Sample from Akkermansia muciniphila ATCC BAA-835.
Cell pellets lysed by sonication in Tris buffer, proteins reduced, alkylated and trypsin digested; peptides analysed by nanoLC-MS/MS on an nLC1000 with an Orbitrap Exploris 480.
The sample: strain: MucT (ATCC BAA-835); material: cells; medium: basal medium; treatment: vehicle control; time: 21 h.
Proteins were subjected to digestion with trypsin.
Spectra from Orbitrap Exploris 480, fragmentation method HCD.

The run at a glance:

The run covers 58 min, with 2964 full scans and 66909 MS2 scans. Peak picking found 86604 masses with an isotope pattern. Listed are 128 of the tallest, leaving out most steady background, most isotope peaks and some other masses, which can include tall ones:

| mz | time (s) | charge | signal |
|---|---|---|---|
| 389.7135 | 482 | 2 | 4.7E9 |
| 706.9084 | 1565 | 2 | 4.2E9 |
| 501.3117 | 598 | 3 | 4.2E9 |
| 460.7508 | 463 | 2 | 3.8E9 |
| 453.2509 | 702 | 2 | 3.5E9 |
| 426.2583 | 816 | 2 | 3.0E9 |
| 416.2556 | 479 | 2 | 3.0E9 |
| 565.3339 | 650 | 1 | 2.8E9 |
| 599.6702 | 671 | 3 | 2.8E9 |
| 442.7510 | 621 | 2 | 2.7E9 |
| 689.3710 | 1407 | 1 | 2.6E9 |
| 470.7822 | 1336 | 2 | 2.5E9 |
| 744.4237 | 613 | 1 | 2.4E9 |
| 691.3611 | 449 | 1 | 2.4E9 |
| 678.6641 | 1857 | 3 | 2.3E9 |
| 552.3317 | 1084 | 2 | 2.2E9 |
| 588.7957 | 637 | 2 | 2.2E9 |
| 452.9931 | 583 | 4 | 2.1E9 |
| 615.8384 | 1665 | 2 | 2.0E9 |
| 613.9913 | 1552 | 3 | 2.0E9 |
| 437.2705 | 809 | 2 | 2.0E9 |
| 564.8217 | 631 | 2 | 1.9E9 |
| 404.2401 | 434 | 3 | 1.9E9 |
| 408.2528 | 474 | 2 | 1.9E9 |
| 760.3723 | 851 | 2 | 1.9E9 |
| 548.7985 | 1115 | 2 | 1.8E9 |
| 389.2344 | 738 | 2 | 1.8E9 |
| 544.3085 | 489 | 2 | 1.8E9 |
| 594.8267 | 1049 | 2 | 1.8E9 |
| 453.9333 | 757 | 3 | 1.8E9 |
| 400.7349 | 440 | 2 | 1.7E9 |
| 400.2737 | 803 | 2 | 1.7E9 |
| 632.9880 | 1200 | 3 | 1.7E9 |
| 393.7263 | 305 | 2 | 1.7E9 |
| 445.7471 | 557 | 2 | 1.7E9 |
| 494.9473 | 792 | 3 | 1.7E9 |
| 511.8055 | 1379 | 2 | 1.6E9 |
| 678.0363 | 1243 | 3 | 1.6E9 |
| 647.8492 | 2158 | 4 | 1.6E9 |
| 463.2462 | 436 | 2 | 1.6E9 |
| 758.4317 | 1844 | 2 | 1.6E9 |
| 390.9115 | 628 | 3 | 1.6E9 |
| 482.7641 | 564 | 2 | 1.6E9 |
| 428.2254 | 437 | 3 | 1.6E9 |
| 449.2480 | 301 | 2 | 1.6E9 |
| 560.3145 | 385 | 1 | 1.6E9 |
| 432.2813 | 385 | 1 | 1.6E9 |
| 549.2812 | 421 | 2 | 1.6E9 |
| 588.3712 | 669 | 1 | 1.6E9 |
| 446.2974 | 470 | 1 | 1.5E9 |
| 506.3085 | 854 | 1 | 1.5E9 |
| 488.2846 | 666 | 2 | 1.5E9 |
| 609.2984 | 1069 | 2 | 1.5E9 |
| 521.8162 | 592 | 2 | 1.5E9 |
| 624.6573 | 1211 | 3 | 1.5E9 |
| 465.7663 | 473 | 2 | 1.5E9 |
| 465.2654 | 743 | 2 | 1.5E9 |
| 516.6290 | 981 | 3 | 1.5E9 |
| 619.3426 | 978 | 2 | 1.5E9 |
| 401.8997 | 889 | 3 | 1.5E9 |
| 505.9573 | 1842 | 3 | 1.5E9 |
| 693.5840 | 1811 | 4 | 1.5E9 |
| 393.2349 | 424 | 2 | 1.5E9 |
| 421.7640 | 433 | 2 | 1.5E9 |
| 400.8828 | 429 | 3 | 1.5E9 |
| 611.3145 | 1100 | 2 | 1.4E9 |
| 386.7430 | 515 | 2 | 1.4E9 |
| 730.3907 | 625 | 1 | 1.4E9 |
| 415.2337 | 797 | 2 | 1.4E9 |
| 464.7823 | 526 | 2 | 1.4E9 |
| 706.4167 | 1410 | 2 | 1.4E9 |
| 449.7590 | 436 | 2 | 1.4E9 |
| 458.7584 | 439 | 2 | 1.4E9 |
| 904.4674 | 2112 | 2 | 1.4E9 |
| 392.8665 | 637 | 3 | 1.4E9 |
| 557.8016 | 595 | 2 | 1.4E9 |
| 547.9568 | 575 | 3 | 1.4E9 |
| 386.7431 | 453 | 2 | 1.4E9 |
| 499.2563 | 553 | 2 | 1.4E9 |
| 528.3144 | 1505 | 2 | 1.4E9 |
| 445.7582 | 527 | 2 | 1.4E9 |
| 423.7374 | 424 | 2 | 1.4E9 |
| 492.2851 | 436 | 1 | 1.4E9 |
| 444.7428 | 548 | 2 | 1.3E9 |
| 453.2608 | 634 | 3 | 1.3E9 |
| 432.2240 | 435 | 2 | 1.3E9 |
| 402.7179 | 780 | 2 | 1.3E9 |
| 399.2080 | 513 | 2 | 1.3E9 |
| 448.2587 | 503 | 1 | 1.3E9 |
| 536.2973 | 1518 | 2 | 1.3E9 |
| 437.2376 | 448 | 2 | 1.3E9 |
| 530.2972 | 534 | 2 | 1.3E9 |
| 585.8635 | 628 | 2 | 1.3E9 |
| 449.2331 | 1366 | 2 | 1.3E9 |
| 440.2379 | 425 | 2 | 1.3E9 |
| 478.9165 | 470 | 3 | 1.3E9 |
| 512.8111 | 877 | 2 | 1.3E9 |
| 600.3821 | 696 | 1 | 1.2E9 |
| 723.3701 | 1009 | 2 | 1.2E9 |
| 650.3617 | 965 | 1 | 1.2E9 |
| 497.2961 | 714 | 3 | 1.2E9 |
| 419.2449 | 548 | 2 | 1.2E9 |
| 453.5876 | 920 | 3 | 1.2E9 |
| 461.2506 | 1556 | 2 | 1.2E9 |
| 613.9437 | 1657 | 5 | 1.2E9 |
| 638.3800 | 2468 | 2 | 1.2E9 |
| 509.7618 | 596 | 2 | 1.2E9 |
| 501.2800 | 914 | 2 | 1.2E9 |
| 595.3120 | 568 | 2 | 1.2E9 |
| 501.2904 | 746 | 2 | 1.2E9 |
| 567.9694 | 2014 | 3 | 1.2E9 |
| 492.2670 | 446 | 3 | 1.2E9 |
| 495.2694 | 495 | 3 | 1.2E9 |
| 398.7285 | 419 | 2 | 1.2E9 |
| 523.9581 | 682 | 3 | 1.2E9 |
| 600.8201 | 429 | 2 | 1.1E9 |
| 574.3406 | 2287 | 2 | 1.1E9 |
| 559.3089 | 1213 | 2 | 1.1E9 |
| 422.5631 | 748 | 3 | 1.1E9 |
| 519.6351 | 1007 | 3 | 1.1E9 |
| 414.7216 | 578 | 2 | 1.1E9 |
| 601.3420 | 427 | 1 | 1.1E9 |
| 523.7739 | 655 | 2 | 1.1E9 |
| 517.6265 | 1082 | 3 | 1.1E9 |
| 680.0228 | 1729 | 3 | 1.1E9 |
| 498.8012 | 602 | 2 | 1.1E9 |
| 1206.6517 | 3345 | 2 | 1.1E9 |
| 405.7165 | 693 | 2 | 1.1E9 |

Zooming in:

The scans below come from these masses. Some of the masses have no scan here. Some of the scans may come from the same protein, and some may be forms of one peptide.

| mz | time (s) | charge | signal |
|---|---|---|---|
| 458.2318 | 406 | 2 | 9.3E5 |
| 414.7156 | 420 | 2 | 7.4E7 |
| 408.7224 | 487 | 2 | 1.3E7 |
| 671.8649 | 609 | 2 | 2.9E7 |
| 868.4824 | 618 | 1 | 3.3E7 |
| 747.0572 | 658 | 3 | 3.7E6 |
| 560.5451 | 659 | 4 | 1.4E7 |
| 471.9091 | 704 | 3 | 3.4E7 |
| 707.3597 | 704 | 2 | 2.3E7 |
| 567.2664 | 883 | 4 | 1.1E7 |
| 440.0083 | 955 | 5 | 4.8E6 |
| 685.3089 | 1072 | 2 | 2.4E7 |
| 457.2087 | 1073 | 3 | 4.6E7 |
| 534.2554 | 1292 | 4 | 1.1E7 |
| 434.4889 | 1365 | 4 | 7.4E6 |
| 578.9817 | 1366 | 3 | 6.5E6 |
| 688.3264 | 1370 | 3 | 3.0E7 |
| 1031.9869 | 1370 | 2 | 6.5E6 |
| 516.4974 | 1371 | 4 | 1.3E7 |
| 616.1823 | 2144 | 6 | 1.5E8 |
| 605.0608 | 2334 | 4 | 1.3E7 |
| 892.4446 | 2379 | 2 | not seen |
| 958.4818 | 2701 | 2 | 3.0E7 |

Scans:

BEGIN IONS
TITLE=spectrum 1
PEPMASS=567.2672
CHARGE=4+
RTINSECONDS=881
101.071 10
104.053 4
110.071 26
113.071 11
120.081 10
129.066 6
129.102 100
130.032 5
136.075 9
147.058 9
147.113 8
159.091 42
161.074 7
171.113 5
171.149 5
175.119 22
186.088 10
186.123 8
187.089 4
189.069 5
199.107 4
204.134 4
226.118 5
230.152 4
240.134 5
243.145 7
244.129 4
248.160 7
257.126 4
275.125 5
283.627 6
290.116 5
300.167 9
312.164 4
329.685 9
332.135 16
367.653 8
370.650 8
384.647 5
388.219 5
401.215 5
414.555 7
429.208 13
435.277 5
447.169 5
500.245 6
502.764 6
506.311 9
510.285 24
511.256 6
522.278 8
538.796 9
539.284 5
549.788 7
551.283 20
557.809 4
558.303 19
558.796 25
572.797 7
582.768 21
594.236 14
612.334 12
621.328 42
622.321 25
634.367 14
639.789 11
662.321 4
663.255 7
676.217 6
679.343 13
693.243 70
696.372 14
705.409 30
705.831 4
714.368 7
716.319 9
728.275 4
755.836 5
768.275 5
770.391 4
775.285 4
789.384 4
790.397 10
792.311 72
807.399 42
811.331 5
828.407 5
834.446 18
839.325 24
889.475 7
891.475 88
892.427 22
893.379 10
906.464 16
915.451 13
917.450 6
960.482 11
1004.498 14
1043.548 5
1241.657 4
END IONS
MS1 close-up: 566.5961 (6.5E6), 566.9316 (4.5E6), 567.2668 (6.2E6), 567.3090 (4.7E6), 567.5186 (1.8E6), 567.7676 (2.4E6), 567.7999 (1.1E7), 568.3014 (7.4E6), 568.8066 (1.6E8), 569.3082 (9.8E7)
Top hit: HHDGFC[Propionamide]AWPTKSTDHNITK
Est. probability: 0.90
Protein: alpha-L-fucosidase (Amuc_0392, B2UNB9)
Marked peaks: 110.071 [immonium H], 120.081 [immonium F], 129.102 [y1-18], 147.113 [y1], 159.091 [immonium W], 230.152 [y2-18], 248.160 [y2], 275.125 [b2], 384.647 [b6^2], 414.555 [y11^3], 447.169 [b4], 522.278 [y9^2], 572.797 [y10^2], 594.236 [b5], 621.328 [y11^2], 714.368 [y12^2], 811.331 [a7], 839.325 [b7], 915.451 [y8], 1043.548 [y9], 1241.657 [y11]

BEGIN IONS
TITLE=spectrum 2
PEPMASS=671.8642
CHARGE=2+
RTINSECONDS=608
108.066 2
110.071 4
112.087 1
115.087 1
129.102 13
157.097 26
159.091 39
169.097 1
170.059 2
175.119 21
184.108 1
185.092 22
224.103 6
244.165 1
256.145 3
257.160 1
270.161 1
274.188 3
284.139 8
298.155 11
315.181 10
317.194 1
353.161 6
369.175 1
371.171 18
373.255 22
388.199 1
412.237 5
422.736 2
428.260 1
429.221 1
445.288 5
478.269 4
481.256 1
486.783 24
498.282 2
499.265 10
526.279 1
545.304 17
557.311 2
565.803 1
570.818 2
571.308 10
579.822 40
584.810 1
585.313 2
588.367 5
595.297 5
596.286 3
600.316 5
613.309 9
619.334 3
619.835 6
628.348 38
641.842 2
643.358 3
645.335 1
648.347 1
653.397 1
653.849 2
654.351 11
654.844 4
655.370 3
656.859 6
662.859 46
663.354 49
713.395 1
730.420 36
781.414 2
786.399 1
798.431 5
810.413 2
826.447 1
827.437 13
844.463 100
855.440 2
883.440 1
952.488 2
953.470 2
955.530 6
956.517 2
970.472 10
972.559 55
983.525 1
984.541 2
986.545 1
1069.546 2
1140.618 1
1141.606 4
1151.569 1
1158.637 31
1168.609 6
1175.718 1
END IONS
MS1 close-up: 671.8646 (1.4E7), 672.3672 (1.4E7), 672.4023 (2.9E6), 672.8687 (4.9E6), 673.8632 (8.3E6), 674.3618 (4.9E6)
Top hit: SPWKNGKGDVVR
Est. probability: 0.99
Protein: alpha-L-fucosidase (Amuc_0392, B2UNB9)
Marked peaks: 112.087 [immonium R-17], 157.097 [a2], 159.091 [immonium W], 175.119 [y1], 185.092 [b2], 256.145 [internal PW-28], 257.160 [y2-17], 274.188 [y2], 284.139 [internal PW], 315.181 [internal WK], 353.161 [b3-18], 371.171 [b3], 373.255 [y3], 412.237 [internal PWK], 422.736 [y8^2], 428.260 [internal KNGK], 429.221 [internal WKN], 478.269 [y9-17^2], 481.256 [b4-18], 486.783 [y9^2], 499.265 [b4], 526.279 [internal PWKN], 545.304 [y5], 570.818 [y10-18^2], 571.308 [y10-17^2], 579.822 [y10^2], 584.810 [b11^2], 585.313 [a5], 595.297 [b5-18], 596.286 [b5-17], 613.309 [b5], 619.835 [y11-17^2], 628.348 [y11^2], 662.859 [precursor-18^2], 663.354 [precursor-17^2], 713.395 [y7-17], 730.420 [y7], 798.431 [b7], 826.447 [y8-18], 827.437 [y8-17], 844.463 [y8], 855.440 [b8], 955.530 [y9-17], 970.472 [b9], 972.559 [y9], 1069.546 [b10], 1140.618 [y10-18], 1141.606 [y10-17], 1158.637 [y10], 1168.609 [b11]

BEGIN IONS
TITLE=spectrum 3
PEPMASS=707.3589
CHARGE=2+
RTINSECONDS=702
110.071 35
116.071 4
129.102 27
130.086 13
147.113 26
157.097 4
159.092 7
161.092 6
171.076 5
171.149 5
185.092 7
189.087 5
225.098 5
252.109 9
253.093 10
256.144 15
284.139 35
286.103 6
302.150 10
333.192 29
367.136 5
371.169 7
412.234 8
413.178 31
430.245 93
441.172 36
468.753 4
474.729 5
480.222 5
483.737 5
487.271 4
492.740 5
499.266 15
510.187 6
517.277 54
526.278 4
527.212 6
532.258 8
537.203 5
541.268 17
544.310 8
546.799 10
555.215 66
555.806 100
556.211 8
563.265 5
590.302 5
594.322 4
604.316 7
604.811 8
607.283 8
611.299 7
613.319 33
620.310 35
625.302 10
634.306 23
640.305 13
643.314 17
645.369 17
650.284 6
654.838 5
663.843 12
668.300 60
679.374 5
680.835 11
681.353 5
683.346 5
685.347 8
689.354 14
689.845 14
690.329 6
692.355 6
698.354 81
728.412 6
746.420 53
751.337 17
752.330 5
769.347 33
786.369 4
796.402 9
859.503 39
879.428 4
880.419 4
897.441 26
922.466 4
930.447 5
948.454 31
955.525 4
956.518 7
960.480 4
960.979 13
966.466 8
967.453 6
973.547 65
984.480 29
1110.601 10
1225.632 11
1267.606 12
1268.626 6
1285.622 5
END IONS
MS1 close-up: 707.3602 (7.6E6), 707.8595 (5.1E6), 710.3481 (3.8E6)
Top hit: STDHNITKSPWK
Est. probability: 0.99
Protein: alpha-L-fucosidase (Amuc_0392, B2UNB9)
Marked peaks: 110.071 [immonium H], 129.102 [y1-18], 130.086 [y1-17], 147.113 [y1], 157.097 [internal SP-28], 159.092 [immonium W], 161.092 [a2], 171.076 [b2-18], 185.092 [internal SP], 189.087 [b2], 225.098 [internal DH-28], 252.109 [internal HN], 253.093 [internal DH], 256.144 [internal PW-28], 284.139 [internal PW], 286.103 [b3-18], 333.192 [y2], 367.136 [internal DHN], 371.169 [internal SPW], 412.234 [y3-18], 413.178 [a4], 430.245 [y3], 441.172 [b4], 480.222 [internal DHNI], 483.737 [b9-18^2], 492.740 [b9^2], 499.266 [y4-18], 517.277 [y4], 532.258 [b10-18^2], 537.203 [b5-18], 541.268 [b10^2], 546.799 [y9-18^2], 555.215 [b5], 555.806 [y9^2], 604.316 [y10-18^2], 604.811 [y10-17^2], 613.319 [y10^2], 625.302 [b11-18^2], 634.306 [b11^2], 640.305 [a6], 645.369 [y5], 650.284 [b6-18], 654.838 [y11-18^2], 663.843 [y11^2], 668.300 [b6], 698.354 [precursor-18^2], 728.412 [y6-18], 746.420 [y6], 751.337 [b7-18], 769.347 [b7], 859.503 [y7], 879.428 [b8-18], 880.419 [b8-17], 897.441 [b8], 956.518 [y8-17], 966.466 [b9-18], 967.453 [b9-17], 973.547 [y8], 984.480 [b9], 1110.601 [y9], 1225.632 [y10], 1267.606 [b11]

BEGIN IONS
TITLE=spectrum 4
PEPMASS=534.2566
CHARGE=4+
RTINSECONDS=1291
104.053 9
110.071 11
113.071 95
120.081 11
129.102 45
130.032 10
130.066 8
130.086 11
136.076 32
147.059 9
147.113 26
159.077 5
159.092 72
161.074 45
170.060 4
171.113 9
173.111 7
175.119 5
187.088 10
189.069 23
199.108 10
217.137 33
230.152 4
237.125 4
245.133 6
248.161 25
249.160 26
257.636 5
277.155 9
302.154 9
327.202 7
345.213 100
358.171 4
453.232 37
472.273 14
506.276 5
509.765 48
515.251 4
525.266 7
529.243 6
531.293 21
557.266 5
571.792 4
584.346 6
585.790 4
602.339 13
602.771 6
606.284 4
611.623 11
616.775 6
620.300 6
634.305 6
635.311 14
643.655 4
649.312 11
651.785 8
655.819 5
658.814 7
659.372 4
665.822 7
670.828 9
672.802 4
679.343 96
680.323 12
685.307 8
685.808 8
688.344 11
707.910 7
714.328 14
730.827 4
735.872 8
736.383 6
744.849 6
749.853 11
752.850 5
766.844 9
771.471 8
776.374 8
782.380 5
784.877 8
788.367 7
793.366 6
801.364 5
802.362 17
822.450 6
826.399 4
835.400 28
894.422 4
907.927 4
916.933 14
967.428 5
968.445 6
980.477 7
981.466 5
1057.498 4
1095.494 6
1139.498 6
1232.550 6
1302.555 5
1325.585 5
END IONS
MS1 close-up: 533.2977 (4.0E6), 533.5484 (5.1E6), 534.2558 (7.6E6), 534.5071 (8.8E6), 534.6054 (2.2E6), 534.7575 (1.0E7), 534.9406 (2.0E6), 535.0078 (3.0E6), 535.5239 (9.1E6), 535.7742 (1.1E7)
Top hit: GMIYTAKHHDGFC[Propionamide]AWPTK
Est. probability: 0.75
Protein: alpha-L-fucosidase (Amuc_0392, B2UNB9), if the peptide is right
Marked peaks: 104.053 [immonium M], 110.071 [immonium H], 120.081 [immonium F], 129.102 [y1-18], 130.086 [y1-17], 136.076 [immonium Y], 147.113 [y1], 159.092 [immonium W], 161.074 [a2], 171.113 [internal PT-28], 173.111 [y3^2], 189.069 [b2], 199.108 [internal PT], 217.137 [internal MI-28], 230.152 [y2-18], 245.133 [internal MI], 248.161 [y2], 249.160 [internal IY-28], 257.636 [y4-17^2], 277.155 [internal IY], 302.154 [b3], 327.202 [y3-18], 345.213 [y3], 531.293 [y4], 557.266 [y14^3], 606.284 [b11^2], 611.623 [y15^3], 616.775 [y10^2], 649.312 [y16^3], 685.307 [y11^2], 685.808 [y11^2 iso1], 766.844 [b13^2], 776.374 [y6], 784.877 [y13^2], 802.362 [b14^2], 826.399 [y14-18^2], 835.400 [y14^2], 907.927 [y15-18^2], 916.933 [y15^2], 980.477 [y8], 1095.494 [y9], 1232.550 [y10]

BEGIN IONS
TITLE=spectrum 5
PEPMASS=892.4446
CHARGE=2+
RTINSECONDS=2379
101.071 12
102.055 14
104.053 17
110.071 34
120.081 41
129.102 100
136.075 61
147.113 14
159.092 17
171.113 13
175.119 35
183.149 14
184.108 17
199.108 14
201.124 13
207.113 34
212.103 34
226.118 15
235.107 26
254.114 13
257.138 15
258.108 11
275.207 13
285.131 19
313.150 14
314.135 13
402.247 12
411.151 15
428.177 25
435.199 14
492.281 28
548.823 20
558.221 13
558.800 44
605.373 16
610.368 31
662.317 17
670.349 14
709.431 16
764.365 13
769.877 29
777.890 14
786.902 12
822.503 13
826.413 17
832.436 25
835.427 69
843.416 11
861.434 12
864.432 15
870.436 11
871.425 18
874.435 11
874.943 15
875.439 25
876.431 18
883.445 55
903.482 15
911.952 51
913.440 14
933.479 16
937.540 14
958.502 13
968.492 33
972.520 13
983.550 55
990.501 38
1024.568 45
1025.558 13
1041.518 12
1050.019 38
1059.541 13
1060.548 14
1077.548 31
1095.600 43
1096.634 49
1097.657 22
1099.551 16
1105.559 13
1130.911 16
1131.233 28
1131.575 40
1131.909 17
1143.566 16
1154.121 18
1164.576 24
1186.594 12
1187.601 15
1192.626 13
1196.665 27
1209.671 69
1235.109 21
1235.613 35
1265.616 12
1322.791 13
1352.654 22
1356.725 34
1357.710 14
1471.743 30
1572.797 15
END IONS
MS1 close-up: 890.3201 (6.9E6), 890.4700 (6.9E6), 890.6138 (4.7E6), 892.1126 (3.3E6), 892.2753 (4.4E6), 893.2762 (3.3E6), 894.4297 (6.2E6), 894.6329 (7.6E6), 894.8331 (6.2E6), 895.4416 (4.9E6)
Top hit: NPTDFNASDIVSTFKK
Est. probability: 0.99
Protein: alpha-L-fucosidase (Amuc_0392, B2UNB9)
Marked peaks: 120.081 [immonium F], 129.102 [y1-18], 147.113 [y1], 184.108 [a2], 212.103 [b2], 275.207 [y2], 313.150 [b3], 314.135 [internal PTD], 411.151 [b4-17], 428.177 [b4], 558.221 [b5-17], 610.368 [y5], 670.349 [y12-17^2], 709.431 [y6], 777.890 [y14-18^2], 786.902 [y14^2], 822.503 [y7], 826.413 [y15-18^2], 835.427 [y15^2], 883.445 [precursor-18^2], 937.540 [y8], 1024.568 [y9], 1095.600 [y10], 1192.626 [y11-17], 1209.671 [y11], 1356.725 [y12], 1471.743 [y13], 1572.797 [y14]

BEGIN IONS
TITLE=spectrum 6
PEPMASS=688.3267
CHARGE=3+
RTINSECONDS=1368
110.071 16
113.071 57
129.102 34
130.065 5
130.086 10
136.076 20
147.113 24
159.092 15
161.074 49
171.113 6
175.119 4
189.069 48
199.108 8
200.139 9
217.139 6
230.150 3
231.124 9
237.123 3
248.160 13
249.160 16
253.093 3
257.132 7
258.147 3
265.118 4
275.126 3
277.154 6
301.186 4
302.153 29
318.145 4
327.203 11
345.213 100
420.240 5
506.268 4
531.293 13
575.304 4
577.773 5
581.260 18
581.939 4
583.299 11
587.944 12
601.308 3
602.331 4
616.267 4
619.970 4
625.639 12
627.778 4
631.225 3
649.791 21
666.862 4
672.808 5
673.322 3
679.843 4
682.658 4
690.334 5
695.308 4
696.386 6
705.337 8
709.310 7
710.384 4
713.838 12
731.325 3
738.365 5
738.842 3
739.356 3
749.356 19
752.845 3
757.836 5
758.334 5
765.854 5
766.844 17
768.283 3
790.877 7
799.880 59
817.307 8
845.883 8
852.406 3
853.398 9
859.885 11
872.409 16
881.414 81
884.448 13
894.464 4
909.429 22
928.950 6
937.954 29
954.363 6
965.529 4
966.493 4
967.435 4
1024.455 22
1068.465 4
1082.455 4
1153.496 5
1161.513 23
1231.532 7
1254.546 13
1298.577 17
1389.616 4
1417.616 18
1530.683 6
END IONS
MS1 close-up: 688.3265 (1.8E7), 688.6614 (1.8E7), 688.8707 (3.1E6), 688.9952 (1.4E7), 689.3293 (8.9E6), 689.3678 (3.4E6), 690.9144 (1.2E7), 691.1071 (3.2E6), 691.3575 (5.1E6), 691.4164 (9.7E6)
Top hit: GMIYTAKHHDGFCAWPTK
Est. probability: 0.99
Protein: alpha-L-fucosidase (Amuc_0392, B2UNB9)
Marked peaks: 110.071 [immonium H], 129.102 [y1-18], 130.086 [y1-17], 136.076 [immonium Y], 147.113 [y1], 159.092 [immonium W], 161.074 [a2], 171.113 [internal PT-28], 189.069 [b2], 199.108 [internal PT], 200.139 [internal AK], 230.150 [y2-18], 237.123 [internal YT-28], 248.160 [y2], 249.160 [internal IY-28], 253.093 [internal HD], 265.118 [internal YT], 275.126 [internal HH], 277.154 [internal IY], 301.186 [internal TAK], 302.153 [b3], 327.203 [y3-18], 345.213 [y3], 531.293 [y4], 577.773 [b10^2], 581.260 [y10^2], 587.944 [y15^3], 602.331 [y5], 625.639 [y16^3], 649.791 [y11^2], 705.337 [y6], 713.838 [y12^2], 731.325 [b13^2], 749.356 [y13^2], 757.836 [b14-18^2], 758.334 [b14-17^2], 766.844 [b14^2], 790.877 [y14-18^2], 799.880 [y14^2], 852.406 [y7], 859.885 [b15^2], 872.409 [y15-18^2], 881.414 [y15^2], 884.448 [b8-18], 909.429 [y8], 928.950 [y16-18^2], 937.954 [y16^2], 1024.455 [y9], 1161.513 [y10], 1298.577 [y11]

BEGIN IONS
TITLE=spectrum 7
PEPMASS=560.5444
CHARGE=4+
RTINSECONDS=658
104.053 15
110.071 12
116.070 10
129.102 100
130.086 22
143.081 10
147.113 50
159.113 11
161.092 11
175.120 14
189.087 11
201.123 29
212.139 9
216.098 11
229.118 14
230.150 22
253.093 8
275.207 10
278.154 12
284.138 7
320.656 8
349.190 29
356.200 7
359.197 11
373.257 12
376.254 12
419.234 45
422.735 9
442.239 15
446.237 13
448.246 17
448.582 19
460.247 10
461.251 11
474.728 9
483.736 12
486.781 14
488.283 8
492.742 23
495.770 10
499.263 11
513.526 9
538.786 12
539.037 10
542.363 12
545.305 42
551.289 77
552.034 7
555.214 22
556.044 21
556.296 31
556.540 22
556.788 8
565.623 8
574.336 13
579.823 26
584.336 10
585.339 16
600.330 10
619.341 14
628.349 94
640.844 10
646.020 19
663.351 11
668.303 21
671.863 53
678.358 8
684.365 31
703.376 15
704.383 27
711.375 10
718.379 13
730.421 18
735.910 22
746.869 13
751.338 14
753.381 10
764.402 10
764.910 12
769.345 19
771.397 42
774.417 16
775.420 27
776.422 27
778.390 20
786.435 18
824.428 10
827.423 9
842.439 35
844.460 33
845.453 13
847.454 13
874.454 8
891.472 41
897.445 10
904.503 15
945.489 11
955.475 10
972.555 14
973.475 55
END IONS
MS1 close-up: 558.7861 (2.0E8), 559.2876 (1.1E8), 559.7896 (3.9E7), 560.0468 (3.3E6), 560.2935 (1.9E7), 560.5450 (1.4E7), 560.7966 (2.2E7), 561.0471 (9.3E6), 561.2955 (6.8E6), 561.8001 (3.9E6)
Relative to scan 3, the neutral mass is about 825.45 Da heavier. Shared peaks include that scan's b2, b5, b6, b7, b8 and b9^2. Moved by the same mass: that scan's y1 to 972.555 (y9 here).
Top hit: STDHNITKSPWKNGKGDVVR
Est. probability: 0.99
Protein: alpha-L-fucosidase (Amuc_0392, B2UNB9)
Marked peaks: 110.071 [immonium H], 161.092 [a2], 175.120 [y1], 189.087 [b2], 212.139 [internal TK-18], 230.150 [internal TK], 253.093 [internal DH], 284.138 [internal PW], 373.257 [y3], 419.234 [y11^3], 422.735 [y8^2], 448.246 [y12^3], 448.582 [y12^3 iso1], 483.736 [b9-18^2], 486.781 [y9^2], 488.283 [y4], 492.742 [b9^2], 499.263 [internal KSPW], 513.526 [y18^4], 538.786 [y19^4], 539.037 [y19^4 iso1], 545.305 [y5], 555.214 [b5], 556.044 [precursor-18^4], 556.296 [precursor-17^4], 565.623 [b15^3], 579.823 [y10^2], 600.330 [y16^3], 619.341 [y11-18^2], 628.349 [y11^2], 646.020 [y17^3], 663.351 [y12-17^2], 668.303 [b6], 671.863 [y12^2], 684.365 [y18^3], 730.421 [y7], 735.910 [y13^2], 746.869 [b13-17^2], 751.338 [b7-18], 769.345 [b7], 786.435 [y14^2], 844.460 [y8], 891.472 [y16-17^2], 897.445 [b8], 972.555 [y9]

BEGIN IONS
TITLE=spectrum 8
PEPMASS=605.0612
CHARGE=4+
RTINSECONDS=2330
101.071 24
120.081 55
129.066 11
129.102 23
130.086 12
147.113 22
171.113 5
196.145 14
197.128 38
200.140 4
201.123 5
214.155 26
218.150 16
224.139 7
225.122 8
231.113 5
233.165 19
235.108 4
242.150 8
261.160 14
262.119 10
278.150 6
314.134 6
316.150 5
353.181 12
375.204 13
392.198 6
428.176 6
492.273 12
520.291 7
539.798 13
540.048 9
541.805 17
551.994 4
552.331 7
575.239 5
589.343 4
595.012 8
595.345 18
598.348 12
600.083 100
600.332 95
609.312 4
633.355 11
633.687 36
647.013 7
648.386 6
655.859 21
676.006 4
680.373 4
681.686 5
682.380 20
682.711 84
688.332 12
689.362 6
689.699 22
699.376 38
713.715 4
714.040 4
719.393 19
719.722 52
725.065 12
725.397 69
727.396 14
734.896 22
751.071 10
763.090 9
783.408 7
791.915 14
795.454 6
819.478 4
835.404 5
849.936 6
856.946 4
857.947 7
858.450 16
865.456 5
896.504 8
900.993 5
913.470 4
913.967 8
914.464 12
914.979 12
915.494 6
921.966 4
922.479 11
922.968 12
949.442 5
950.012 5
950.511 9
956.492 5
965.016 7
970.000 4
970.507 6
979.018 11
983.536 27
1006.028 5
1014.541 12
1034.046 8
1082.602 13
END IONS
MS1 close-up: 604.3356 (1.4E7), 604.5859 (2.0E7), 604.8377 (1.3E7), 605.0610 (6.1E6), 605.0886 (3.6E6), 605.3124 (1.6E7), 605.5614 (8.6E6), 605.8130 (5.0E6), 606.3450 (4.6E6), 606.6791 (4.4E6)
Top hit: IFNPTDFNASDIVSTFKKGGMK
Est. probability: 0.99
Protein: alpha-L-fucosidase (Amuc_0392, B2UNB9)
Marked peaks: 120.081 [immonium F], 129.102 [y1-18], 130.086 [y1-17], 147.113 [y1], 233.165 [a2], 261.160 [b2], 278.150 [y2], 314.134 [internal PTD], 316.150 [internal SDI], 375.204 [b3], 392.198 [y4], 428.176 [internal NPTD], 492.273 [y9^2], 520.291 [y5], 541.805 [y10^2], 589.343 [y11-18^2], 598.348 [y11^2], 648.386 [y6], 655.859 [y12^2], 676.006 [b18^3], 681.686 [y19^3], 688.332 [b6], 699.376 [y13^2], 734.896 [y14^2], 783.408 [y15-17^2], 791.915 [y15^2], 795.454 [y7], 835.404 [b7], 856.946 [y16-17^2], 865.456 [y16^2], 896.504 [y8], 913.967 [y17-18^2], 914.464 [y17-17^2], 922.968 [y17^2], 949.442 [b8], 983.536 [y9], 1082.602 [y10]

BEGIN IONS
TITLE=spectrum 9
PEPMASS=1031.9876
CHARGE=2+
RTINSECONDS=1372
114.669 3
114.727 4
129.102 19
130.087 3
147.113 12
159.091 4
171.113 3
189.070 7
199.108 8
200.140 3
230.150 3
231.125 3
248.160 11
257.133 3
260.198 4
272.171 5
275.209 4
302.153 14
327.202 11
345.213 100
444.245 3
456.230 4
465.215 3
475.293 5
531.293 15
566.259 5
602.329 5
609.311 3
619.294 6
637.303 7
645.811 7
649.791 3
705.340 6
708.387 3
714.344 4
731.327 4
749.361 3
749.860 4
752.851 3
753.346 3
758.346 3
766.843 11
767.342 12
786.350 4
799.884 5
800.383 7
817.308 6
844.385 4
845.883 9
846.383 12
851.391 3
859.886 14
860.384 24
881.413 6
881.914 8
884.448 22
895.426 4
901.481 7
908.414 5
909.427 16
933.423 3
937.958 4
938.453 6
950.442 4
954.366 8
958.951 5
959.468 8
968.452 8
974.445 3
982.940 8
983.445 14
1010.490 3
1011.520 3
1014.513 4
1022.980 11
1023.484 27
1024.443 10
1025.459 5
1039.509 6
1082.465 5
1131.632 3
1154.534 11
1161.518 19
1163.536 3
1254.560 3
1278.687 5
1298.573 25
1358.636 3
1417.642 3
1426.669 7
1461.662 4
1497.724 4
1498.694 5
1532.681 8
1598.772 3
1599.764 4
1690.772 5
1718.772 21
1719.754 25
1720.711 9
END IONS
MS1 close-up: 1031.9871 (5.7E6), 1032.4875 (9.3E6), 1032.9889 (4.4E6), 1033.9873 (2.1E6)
Same neutral mass as scan 6, in a different charge state and at about the same time. The peaks in common include that scan's y9, y10, y11, y11^2, y13^2, y14^2, y15^2 and y16^2.
Top hit: GMIYTAKHHDGFCAWPTK
Est. probability: 0.99
Protein: alpha-L-fucosidase (Amuc_0392, B2UNB9)
Marked peaks: 129.102 [y1-18], 130.087 [y1-17], 147.113 [y1], 159.091 [immonium W], 171.113 [internal PT-28], 189.070 [b2], 199.108 [internal PT], 200.140 [internal AK], 230.150 [y2-18], 248.160 [y2], 302.153 [b3], 327.202 [y3-18], 345.213 [y3], 465.215 [b4], 531.293 [y4], 566.259 [b5], 602.329 [y5], 609.311 [a6], 619.294 [b6-18], 637.303 [b6], 649.791 [y11^2], 705.340 [y6], 731.327 [b13^2], 749.361 [y13^2], 749.860 [y13^2 iso1], 766.843 [b14^2], 767.342 [b14^2 iso1], 799.884 [y14^2], 800.383 [y14^2 iso1], 859.886 [b15^2], 860.384 [b15^2 iso1], 881.413 [y15^2], 881.914 [y15^2 iso1], 884.448 [b8-18], 908.414 [b16^2], 909.427 [y8], 937.958 [y16^2], 938.453 [y16^2 iso1], 958.951 [b17^2], 1011.520 [a9], 1022.980 [precursor-18^2], 1023.484 [precursor-17^2], 1024.443 [y9], 1039.509 [b9], 1154.534 [b10], 1161.518 [y10], 1298.573 [y11], 1358.636 [b12], 1426.669 [y12], 1461.662 [b13], 1497.724 [y13], 1532.681 [b14], 1598.772 [y14], 1599.764 [y14 iso1], 1690.772 [a15], 1718.772 [b15]

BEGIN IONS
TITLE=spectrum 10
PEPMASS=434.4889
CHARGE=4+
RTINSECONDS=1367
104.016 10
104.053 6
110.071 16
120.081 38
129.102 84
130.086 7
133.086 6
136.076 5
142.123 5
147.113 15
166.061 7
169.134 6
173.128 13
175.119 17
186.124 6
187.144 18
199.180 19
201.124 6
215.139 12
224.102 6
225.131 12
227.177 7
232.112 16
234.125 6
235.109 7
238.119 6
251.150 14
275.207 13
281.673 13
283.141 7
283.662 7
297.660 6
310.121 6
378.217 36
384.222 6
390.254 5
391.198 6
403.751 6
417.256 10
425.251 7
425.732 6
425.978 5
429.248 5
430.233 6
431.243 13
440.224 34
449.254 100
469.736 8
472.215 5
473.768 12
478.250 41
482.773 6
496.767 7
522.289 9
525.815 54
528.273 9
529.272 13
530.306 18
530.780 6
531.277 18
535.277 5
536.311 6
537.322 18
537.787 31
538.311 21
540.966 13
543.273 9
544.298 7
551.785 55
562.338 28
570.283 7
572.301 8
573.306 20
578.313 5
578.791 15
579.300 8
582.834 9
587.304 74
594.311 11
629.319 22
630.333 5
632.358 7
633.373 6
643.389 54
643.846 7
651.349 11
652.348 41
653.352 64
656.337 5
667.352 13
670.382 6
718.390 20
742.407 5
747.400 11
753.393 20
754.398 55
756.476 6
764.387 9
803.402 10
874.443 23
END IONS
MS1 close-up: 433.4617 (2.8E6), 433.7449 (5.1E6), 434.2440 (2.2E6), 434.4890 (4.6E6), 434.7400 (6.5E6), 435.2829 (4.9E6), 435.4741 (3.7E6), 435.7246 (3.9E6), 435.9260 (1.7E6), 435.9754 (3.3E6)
Top hit: NGKGDVVREFALACKK
Est. probability: 0.99
Protein: alpha-L-fucosidase (Amuc_0392, B2UNB9)
Marked peaks: 120.081 [immonium F], 129.102 [y1-18], 130.086 [y1-17], 147.113 [y1], 225.131 [y4^2], 275.207 [y2], 281.673 [y5^2], 283.141 [b3-17], 378.217 [y3], 430.233 [precursor-17^4], 431.243 [y4-18], 449.254 [y4], 469.736 [b9-17^2], 472.215 [b5], 478.250 [b9^2], 540.966 [y15^3], 543.273 [b10-17^2], 551.785 [b10^2], 562.338 [y5], 578.791 [b11-17^2], 582.834 [y10^2], 587.304 [b11^2], 633.373 [y6], 643.846 [b12^2], 718.390 [y13^2]
Probable co-eluting peptide: TRQAHIGDIITCHIR (4+, m/z 434.24): 175.119 [y1], 528.273 [y4], 594.311 [b5], 629.319 [y5], 742.407 [y6]

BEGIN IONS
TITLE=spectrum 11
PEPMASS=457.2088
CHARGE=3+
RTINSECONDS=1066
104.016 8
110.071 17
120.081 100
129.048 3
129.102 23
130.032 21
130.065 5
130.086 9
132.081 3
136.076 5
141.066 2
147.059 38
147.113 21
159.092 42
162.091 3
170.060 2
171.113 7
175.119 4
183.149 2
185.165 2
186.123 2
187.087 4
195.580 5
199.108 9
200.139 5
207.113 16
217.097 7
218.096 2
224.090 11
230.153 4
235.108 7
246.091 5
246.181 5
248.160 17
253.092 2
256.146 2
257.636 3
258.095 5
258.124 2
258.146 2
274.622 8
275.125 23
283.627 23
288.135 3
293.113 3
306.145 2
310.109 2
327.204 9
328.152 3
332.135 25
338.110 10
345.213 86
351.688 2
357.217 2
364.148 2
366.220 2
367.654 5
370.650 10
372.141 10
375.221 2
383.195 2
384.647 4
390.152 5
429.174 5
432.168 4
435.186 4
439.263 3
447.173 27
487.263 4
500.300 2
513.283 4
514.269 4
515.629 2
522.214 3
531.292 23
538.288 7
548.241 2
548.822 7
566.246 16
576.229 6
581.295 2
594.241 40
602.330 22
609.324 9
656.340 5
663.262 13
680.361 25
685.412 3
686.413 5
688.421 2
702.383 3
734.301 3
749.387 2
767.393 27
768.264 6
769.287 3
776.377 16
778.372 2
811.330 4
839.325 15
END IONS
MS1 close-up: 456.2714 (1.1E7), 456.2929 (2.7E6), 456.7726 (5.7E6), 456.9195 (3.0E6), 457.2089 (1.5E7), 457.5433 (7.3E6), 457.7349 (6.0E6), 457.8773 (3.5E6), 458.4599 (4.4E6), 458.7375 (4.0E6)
Against scan 1, this peptide measures about 896.44 Da lighter. The peaks in common include scan 1's b2, b4, b5, b6^2, b7, y1 and y2. Shifted by that mass: that scan's y11 to 345.213 (y3 here).
Top hit: HHDGFC[Propionamide]AWPTK
Est. probability: 0.90
Protein: alpha-L-fucosidase (Amuc_0392, B2UNB9)
Marked peaks: 110.071 [immonium H], 120.081 [immonium F], 129.102 [y1-18], 130.086 [y1-17], 147.113 [y1], 159.092 [immonium W], 171.113 [internal PT-28], 195.580 [b3^2], 199.108 [internal PT], 218.096 [internal C[Propionamide]A-28], 224.090 [b4^2], 230.153 [y2-18], 246.091 [internal C[Propionamide]A], 248.160 [y2], 253.092 [internal HD], 257.636 [y4-17^2], 258.124 [internal AW], 275.125 [b2], 327.204 [y3-18], 345.213 [y3], 372.141 [b3-18], 384.647 [b6^2], 390.152 [b3], 432.168 [internal C[Propionamide]AW], 447.173 [b4], 513.283 [y4-18], 514.269 [y4-17], 531.292 [y4], 566.246 [a5], 576.229 [b5-18], 594.241 [b5], 602.330 [y5], 776.377 [y6], 811.330 [a7], 839.325 [b7]

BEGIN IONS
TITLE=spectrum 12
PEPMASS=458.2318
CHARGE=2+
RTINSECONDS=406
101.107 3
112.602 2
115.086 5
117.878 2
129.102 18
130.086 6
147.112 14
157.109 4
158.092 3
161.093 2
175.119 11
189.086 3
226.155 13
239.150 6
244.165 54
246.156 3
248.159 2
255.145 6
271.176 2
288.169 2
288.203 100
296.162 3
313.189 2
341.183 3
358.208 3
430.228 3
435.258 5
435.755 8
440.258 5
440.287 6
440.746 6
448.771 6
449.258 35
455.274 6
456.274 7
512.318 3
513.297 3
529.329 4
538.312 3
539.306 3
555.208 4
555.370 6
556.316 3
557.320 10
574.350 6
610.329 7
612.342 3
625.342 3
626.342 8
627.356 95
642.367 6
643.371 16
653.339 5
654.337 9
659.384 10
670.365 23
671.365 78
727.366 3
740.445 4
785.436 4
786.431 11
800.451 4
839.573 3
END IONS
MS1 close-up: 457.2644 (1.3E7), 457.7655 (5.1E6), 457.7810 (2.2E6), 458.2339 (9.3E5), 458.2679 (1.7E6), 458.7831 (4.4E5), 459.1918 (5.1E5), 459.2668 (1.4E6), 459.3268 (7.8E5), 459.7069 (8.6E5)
Relative to scan 3, the neutral mass is about 498.25 Da lighter. Shared peaks include that scan's b2, b5 and y1. Shifted by that mass: that scan's y6 to 248.159 (y2 here), y9 to 612.342 (y5 here), y10 to 727.366 (y6 here).
Top hit: STDHNITK
Est. probability: 0.90
Protein: alpha-L-fucosidase (Amuc_0392, B2UNB9)
Marked peaks: 101.107 [immonium K], 129.102 [y1-18], 130.086 [y1-17], 147.112 [y1], 161.093 [a2], 189.086 [b2], 248.159 [y2], 555.208 [b5], 612.342 [y5], 727.366 [y6]

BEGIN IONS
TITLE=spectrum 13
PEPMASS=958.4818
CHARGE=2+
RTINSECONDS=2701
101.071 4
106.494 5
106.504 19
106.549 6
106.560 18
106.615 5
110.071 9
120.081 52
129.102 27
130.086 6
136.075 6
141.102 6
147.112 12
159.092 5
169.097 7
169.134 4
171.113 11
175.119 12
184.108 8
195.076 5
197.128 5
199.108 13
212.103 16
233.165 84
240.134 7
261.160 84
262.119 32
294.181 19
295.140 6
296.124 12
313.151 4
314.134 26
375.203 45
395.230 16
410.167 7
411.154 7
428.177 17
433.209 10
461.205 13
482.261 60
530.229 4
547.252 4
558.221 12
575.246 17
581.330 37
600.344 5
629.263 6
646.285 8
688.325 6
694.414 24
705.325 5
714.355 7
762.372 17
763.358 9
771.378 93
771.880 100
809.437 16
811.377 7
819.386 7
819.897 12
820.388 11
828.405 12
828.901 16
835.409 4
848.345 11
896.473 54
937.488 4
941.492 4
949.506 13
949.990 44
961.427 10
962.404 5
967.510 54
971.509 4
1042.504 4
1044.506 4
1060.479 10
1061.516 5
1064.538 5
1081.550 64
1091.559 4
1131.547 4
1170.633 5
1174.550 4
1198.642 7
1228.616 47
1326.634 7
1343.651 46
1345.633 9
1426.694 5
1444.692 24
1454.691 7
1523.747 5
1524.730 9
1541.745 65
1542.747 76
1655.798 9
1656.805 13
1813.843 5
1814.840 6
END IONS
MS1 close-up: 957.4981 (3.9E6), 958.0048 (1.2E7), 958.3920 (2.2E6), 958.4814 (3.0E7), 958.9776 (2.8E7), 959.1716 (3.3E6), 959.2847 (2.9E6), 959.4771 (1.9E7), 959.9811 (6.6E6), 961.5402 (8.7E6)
Against scan 8, the neutral mass is about 501.27 Da lighter. Recurring here: scan 8's b2, b3, b6, b7 and y1. Shifted by that mass: that scan's y7 to 294.181 (y2 here), y8 to 395.230 (y3 here), y9 to 482.261 (y4 here), y10 to 581.330 (y5 here).
Top hit: IFNPTDFNASDIVSTFK
Est. probability: 0.90
Protein: alpha-L-fucosidase (Amuc_0392, B2UNB9)
Marked peaks: 120.081 [immonium F], 129.102 [y1-18], 130.086 [y1-17], 147.112 [y1], 171.113 [internal PT-28], 184.108 [internal NP-28], 199.108 [internal PT], 212.103 [internal NP], 233.165 [a2], 261.160 [b2], 262.119 [internal FN], 294.181 [y2], 295.140 [internal NPT-18], 296.124 [internal PTD-18], 313.151 [internal NPT], 314.134 [internal PTD], 375.203 [b3], 395.230 [y3], 428.177 [internal NPTD], 461.205 [internal PTDF], 482.261 [y4], 575.246 [internal PTDFN], 581.330 [y5], 646.285 [internal PTDFNA], 688.325 [b6], 694.414 [y6], 762.372 [y14-18^2], 771.378 [y14^2], 771.880 [y14^2 iso1], 809.437 [y7], 819.386 [y15-18^2], 819.897 [y15-17^2], 828.405 [y15^2], 828.901 [y15^2 iso1], 835.409 [b7], 896.473 [y8], 949.506 [y9-18], 967.510 [y9], 1064.538 [y10-17], 1081.550 [y10], 1228.616 [y11], 1326.634 [y12-17], 1343.651 [y12], 1426.694 [y13-18], 1444.692 [y13], 1523.747 [y14-18], 1524.730 [y14-17], 1541.745 [y14], 1542.747 [y14 iso1], 1655.798 [y15], 1656.805 [y15 iso1]

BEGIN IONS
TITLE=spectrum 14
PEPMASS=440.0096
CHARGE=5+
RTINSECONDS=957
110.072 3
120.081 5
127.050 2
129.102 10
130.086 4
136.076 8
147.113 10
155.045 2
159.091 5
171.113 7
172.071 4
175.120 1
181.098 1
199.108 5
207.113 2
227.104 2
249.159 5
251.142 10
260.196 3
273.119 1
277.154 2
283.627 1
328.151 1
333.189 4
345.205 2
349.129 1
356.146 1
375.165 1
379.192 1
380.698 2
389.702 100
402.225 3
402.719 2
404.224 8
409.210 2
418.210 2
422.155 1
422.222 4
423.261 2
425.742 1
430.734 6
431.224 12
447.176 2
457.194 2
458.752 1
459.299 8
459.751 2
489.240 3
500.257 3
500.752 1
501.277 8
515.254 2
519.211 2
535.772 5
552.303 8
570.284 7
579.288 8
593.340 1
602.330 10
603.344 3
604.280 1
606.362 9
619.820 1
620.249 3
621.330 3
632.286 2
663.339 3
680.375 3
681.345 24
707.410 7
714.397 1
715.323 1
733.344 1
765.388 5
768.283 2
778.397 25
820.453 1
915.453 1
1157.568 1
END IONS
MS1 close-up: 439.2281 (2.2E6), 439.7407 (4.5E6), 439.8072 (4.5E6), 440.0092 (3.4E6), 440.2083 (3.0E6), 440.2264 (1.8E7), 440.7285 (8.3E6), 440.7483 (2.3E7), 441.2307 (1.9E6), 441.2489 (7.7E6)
Top hit: HHDGFCAWPTKSTDHNITK picked at isotope +1
Est. probability: 0.60
Protein: alpha-L-fucosidase (Amuc_0392, B2UNB9), if the peptide is right
Marked peaks: 110.072 [immonium H], 120.081 [immonium F], 129.102 [y1-18], 130.086 [y1-17], 147.113 [y1], 159.091 [immonium W], 349.129 [b6^2], 447.176 [b4], 500.257 [y13^3], 621.330 [y11^2], 768.283 [b7], 915.453 [y8]

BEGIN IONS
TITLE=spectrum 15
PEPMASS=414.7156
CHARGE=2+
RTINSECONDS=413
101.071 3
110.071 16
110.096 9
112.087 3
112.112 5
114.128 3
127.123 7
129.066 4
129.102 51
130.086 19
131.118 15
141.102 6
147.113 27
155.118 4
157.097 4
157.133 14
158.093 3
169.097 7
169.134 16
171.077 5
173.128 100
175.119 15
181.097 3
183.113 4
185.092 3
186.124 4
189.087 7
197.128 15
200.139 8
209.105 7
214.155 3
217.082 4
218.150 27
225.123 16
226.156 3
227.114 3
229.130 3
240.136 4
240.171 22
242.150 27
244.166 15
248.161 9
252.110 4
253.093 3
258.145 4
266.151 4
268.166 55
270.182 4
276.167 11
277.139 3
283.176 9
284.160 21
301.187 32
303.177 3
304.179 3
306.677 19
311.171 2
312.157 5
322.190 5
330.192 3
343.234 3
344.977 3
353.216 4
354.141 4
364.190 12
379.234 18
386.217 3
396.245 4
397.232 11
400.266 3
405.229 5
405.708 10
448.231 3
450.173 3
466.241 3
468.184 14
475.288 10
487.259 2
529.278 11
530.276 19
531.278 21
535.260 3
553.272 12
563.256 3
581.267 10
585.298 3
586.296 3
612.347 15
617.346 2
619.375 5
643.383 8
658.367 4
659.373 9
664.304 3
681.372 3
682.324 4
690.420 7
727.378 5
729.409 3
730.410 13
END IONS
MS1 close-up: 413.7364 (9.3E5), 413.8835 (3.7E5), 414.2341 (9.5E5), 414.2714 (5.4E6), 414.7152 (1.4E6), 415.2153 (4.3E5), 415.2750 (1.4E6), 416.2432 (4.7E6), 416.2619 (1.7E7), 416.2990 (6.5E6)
Relative to scan 12, the neutral mass is about 87.03 Da lighter. Shared peaks include scan 12's y1, y2, y5 and y6. Moved by the same mass: scan 12's b5 to 468.184 (b4 here).
Top hit: TDHNITK
Est. probability: 0.99
Protein: alpha-L-fucosidase (Amuc_0392, B2UNB9)
Marked peaks: 110.071 [immonium H], 129.102 [y1-18], 130.086 [y1-17], 147.113 [y1], 189.087 [a2], 217.082 [b2], 248.161 [y2], 306.677 [y5^2], 343.234 [y3-18], 354.141 [b3], 364.190 [y6^2], 405.708 [precursor-18^2], 450.173 [b4-18], 468.184 [b4], 475.288 [y4], 553.272 [a5], 563.256 [b5-18], 581.267 [b5], 612.347 [y5], 664.304 [b6-18], 727.378 [y6]

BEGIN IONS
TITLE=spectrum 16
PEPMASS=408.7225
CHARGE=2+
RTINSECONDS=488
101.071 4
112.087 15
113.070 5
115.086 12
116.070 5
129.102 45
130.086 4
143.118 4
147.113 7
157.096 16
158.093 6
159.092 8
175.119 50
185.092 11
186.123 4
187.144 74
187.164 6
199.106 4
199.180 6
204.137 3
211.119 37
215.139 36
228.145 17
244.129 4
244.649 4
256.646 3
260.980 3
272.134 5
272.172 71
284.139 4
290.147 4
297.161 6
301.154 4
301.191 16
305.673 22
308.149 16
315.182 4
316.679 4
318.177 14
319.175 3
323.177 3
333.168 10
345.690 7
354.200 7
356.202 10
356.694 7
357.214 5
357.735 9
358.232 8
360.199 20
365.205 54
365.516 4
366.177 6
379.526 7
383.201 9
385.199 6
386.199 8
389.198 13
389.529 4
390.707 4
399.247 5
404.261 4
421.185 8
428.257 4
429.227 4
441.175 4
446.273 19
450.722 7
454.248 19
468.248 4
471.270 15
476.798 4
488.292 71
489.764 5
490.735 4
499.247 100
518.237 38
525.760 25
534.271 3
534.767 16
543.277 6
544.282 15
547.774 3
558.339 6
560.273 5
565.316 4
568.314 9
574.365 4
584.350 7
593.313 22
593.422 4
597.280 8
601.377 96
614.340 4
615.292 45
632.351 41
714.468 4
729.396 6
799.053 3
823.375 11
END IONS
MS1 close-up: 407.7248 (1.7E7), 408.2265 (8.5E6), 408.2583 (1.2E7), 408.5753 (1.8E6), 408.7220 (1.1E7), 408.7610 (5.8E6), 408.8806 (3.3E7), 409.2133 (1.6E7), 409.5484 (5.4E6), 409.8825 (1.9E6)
Against scan 2, the neutral mass is about 526.28 Da lighter. The peaks in common include scan 2's b2. Moved by the same mass, divided by the ion's charge: that scan's y7 to 204.137 (y2 here), y8 to 318.177 (y3 here), y9 to 446.273 (y4 here), y10 to 632.351 (y5 here), y10^2 to 316.679 (y5^2 here).
Top hit: SPWKNGK
Est. probability: 0.90
Protein: alpha-L-fucosidase (Amuc_0392, B2UNB9)
Marked peaks: 129.102 [y1-18], 130.086 [y1-17], 147.113 [y1], 157.096 [a2], 159.092 [immonium W], 185.092 [b2], 186.123 [y2-18], 204.137 [y2], 301.154 [y3-17], 316.679 [y5^2], 318.177 [y3], 356.694 [y6-17^2], 365.205 [y6^2], 446.273 [y4], 632.351 [y5], 729.396 [y6]

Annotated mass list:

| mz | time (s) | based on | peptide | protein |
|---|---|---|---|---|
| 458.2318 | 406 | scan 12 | STDHNITK | alpha-L-fucosidase (B2UNB9) |
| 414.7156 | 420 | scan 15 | TDHNITK | alpha-L-fucosidase (B2UNB9) |
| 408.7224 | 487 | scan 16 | SPWKNGK | alpha-L-fucosidase (B2UNB9) |
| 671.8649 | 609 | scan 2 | SPWKNGKGDVVR | alpha-L-fucosidase (B2UNB9) |
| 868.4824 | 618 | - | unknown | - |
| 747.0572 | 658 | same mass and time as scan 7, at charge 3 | STDHNITKSPWKNGKGDVVR | alpha-L-fucosidase (B2UNB9) |
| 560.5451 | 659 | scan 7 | STDHNITKSPWKNGKGDVVR | alpha-L-fucosidase (B2UNB9) |
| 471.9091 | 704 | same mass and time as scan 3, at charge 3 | STDHNITKSPWK | alpha-L-fucosidase (B2UNB9) |
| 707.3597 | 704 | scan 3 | STDHNITKSPWK | alpha-L-fucosidase (B2UNB9) |
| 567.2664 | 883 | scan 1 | HHDGFC[Propionamide]AWPTKSTDHNITK | alpha-L-fucosidase (B2UNB9) |
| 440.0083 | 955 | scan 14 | HHDGFCAWPTKSTDHNITK picked at isotope +1 (uncertain) | alpha-L-fucosidase (B2UNB9), if the peptide is right |
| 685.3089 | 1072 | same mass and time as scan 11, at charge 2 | HHDGFC[Propionamide]AWPTK | alpha-L-fucosidase (B2UNB9) |
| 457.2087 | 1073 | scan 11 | HHDGFC[Propionamide]AWPTK | alpha-L-fucosidase (B2UNB9) |
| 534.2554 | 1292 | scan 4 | GMIYTAKHHDGFC[Propionamide]AWPTK (uncertain) | alpha-L-fucosidase (B2UNB9), if the peptide is right |
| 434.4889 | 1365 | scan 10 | NGKGDVVREFALACKK | alpha-L-fucosidase (B2UNB9) |
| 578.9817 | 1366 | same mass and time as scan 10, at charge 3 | NGKGDVVREFALACKK | alpha-L-fucosidase (B2UNB9) |
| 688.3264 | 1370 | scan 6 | GMIYTAKHHDGFCAWPTK | alpha-L-fucosidase (B2UNB9) |
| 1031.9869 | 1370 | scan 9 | GMIYTAKHHDGFCAWPTK | alpha-L-fucosidase (B2UNB9) |
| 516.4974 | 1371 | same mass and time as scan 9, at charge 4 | GMIYTAKHHDGFCAWPTK | alpha-L-fucosidase (B2UNB9) |
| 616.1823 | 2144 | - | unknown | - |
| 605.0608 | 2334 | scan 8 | IFNPTDFNASDIVSTFKKGGMK | alpha-L-fucosidase (B2UNB9) |
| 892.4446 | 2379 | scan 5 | NPTDFNASDIVSTFKK | alpha-L-fucosidase (B2UNB9) |
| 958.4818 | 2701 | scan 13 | IFNPTDFNASDIVSTFK | alpha-L-fucosidase (B2UNB9) |

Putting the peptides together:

- Scans 1, 2, 3, 5, 6, 7, 8, 9, 10, 11, 12, 13, 15 and 16: 13 peptides of alpha-L-fucosidase (Amuc_0392, B2UNB9). These scans cover residues 87-154 of its 709 residues. Scans 4 and 14 may belong here too.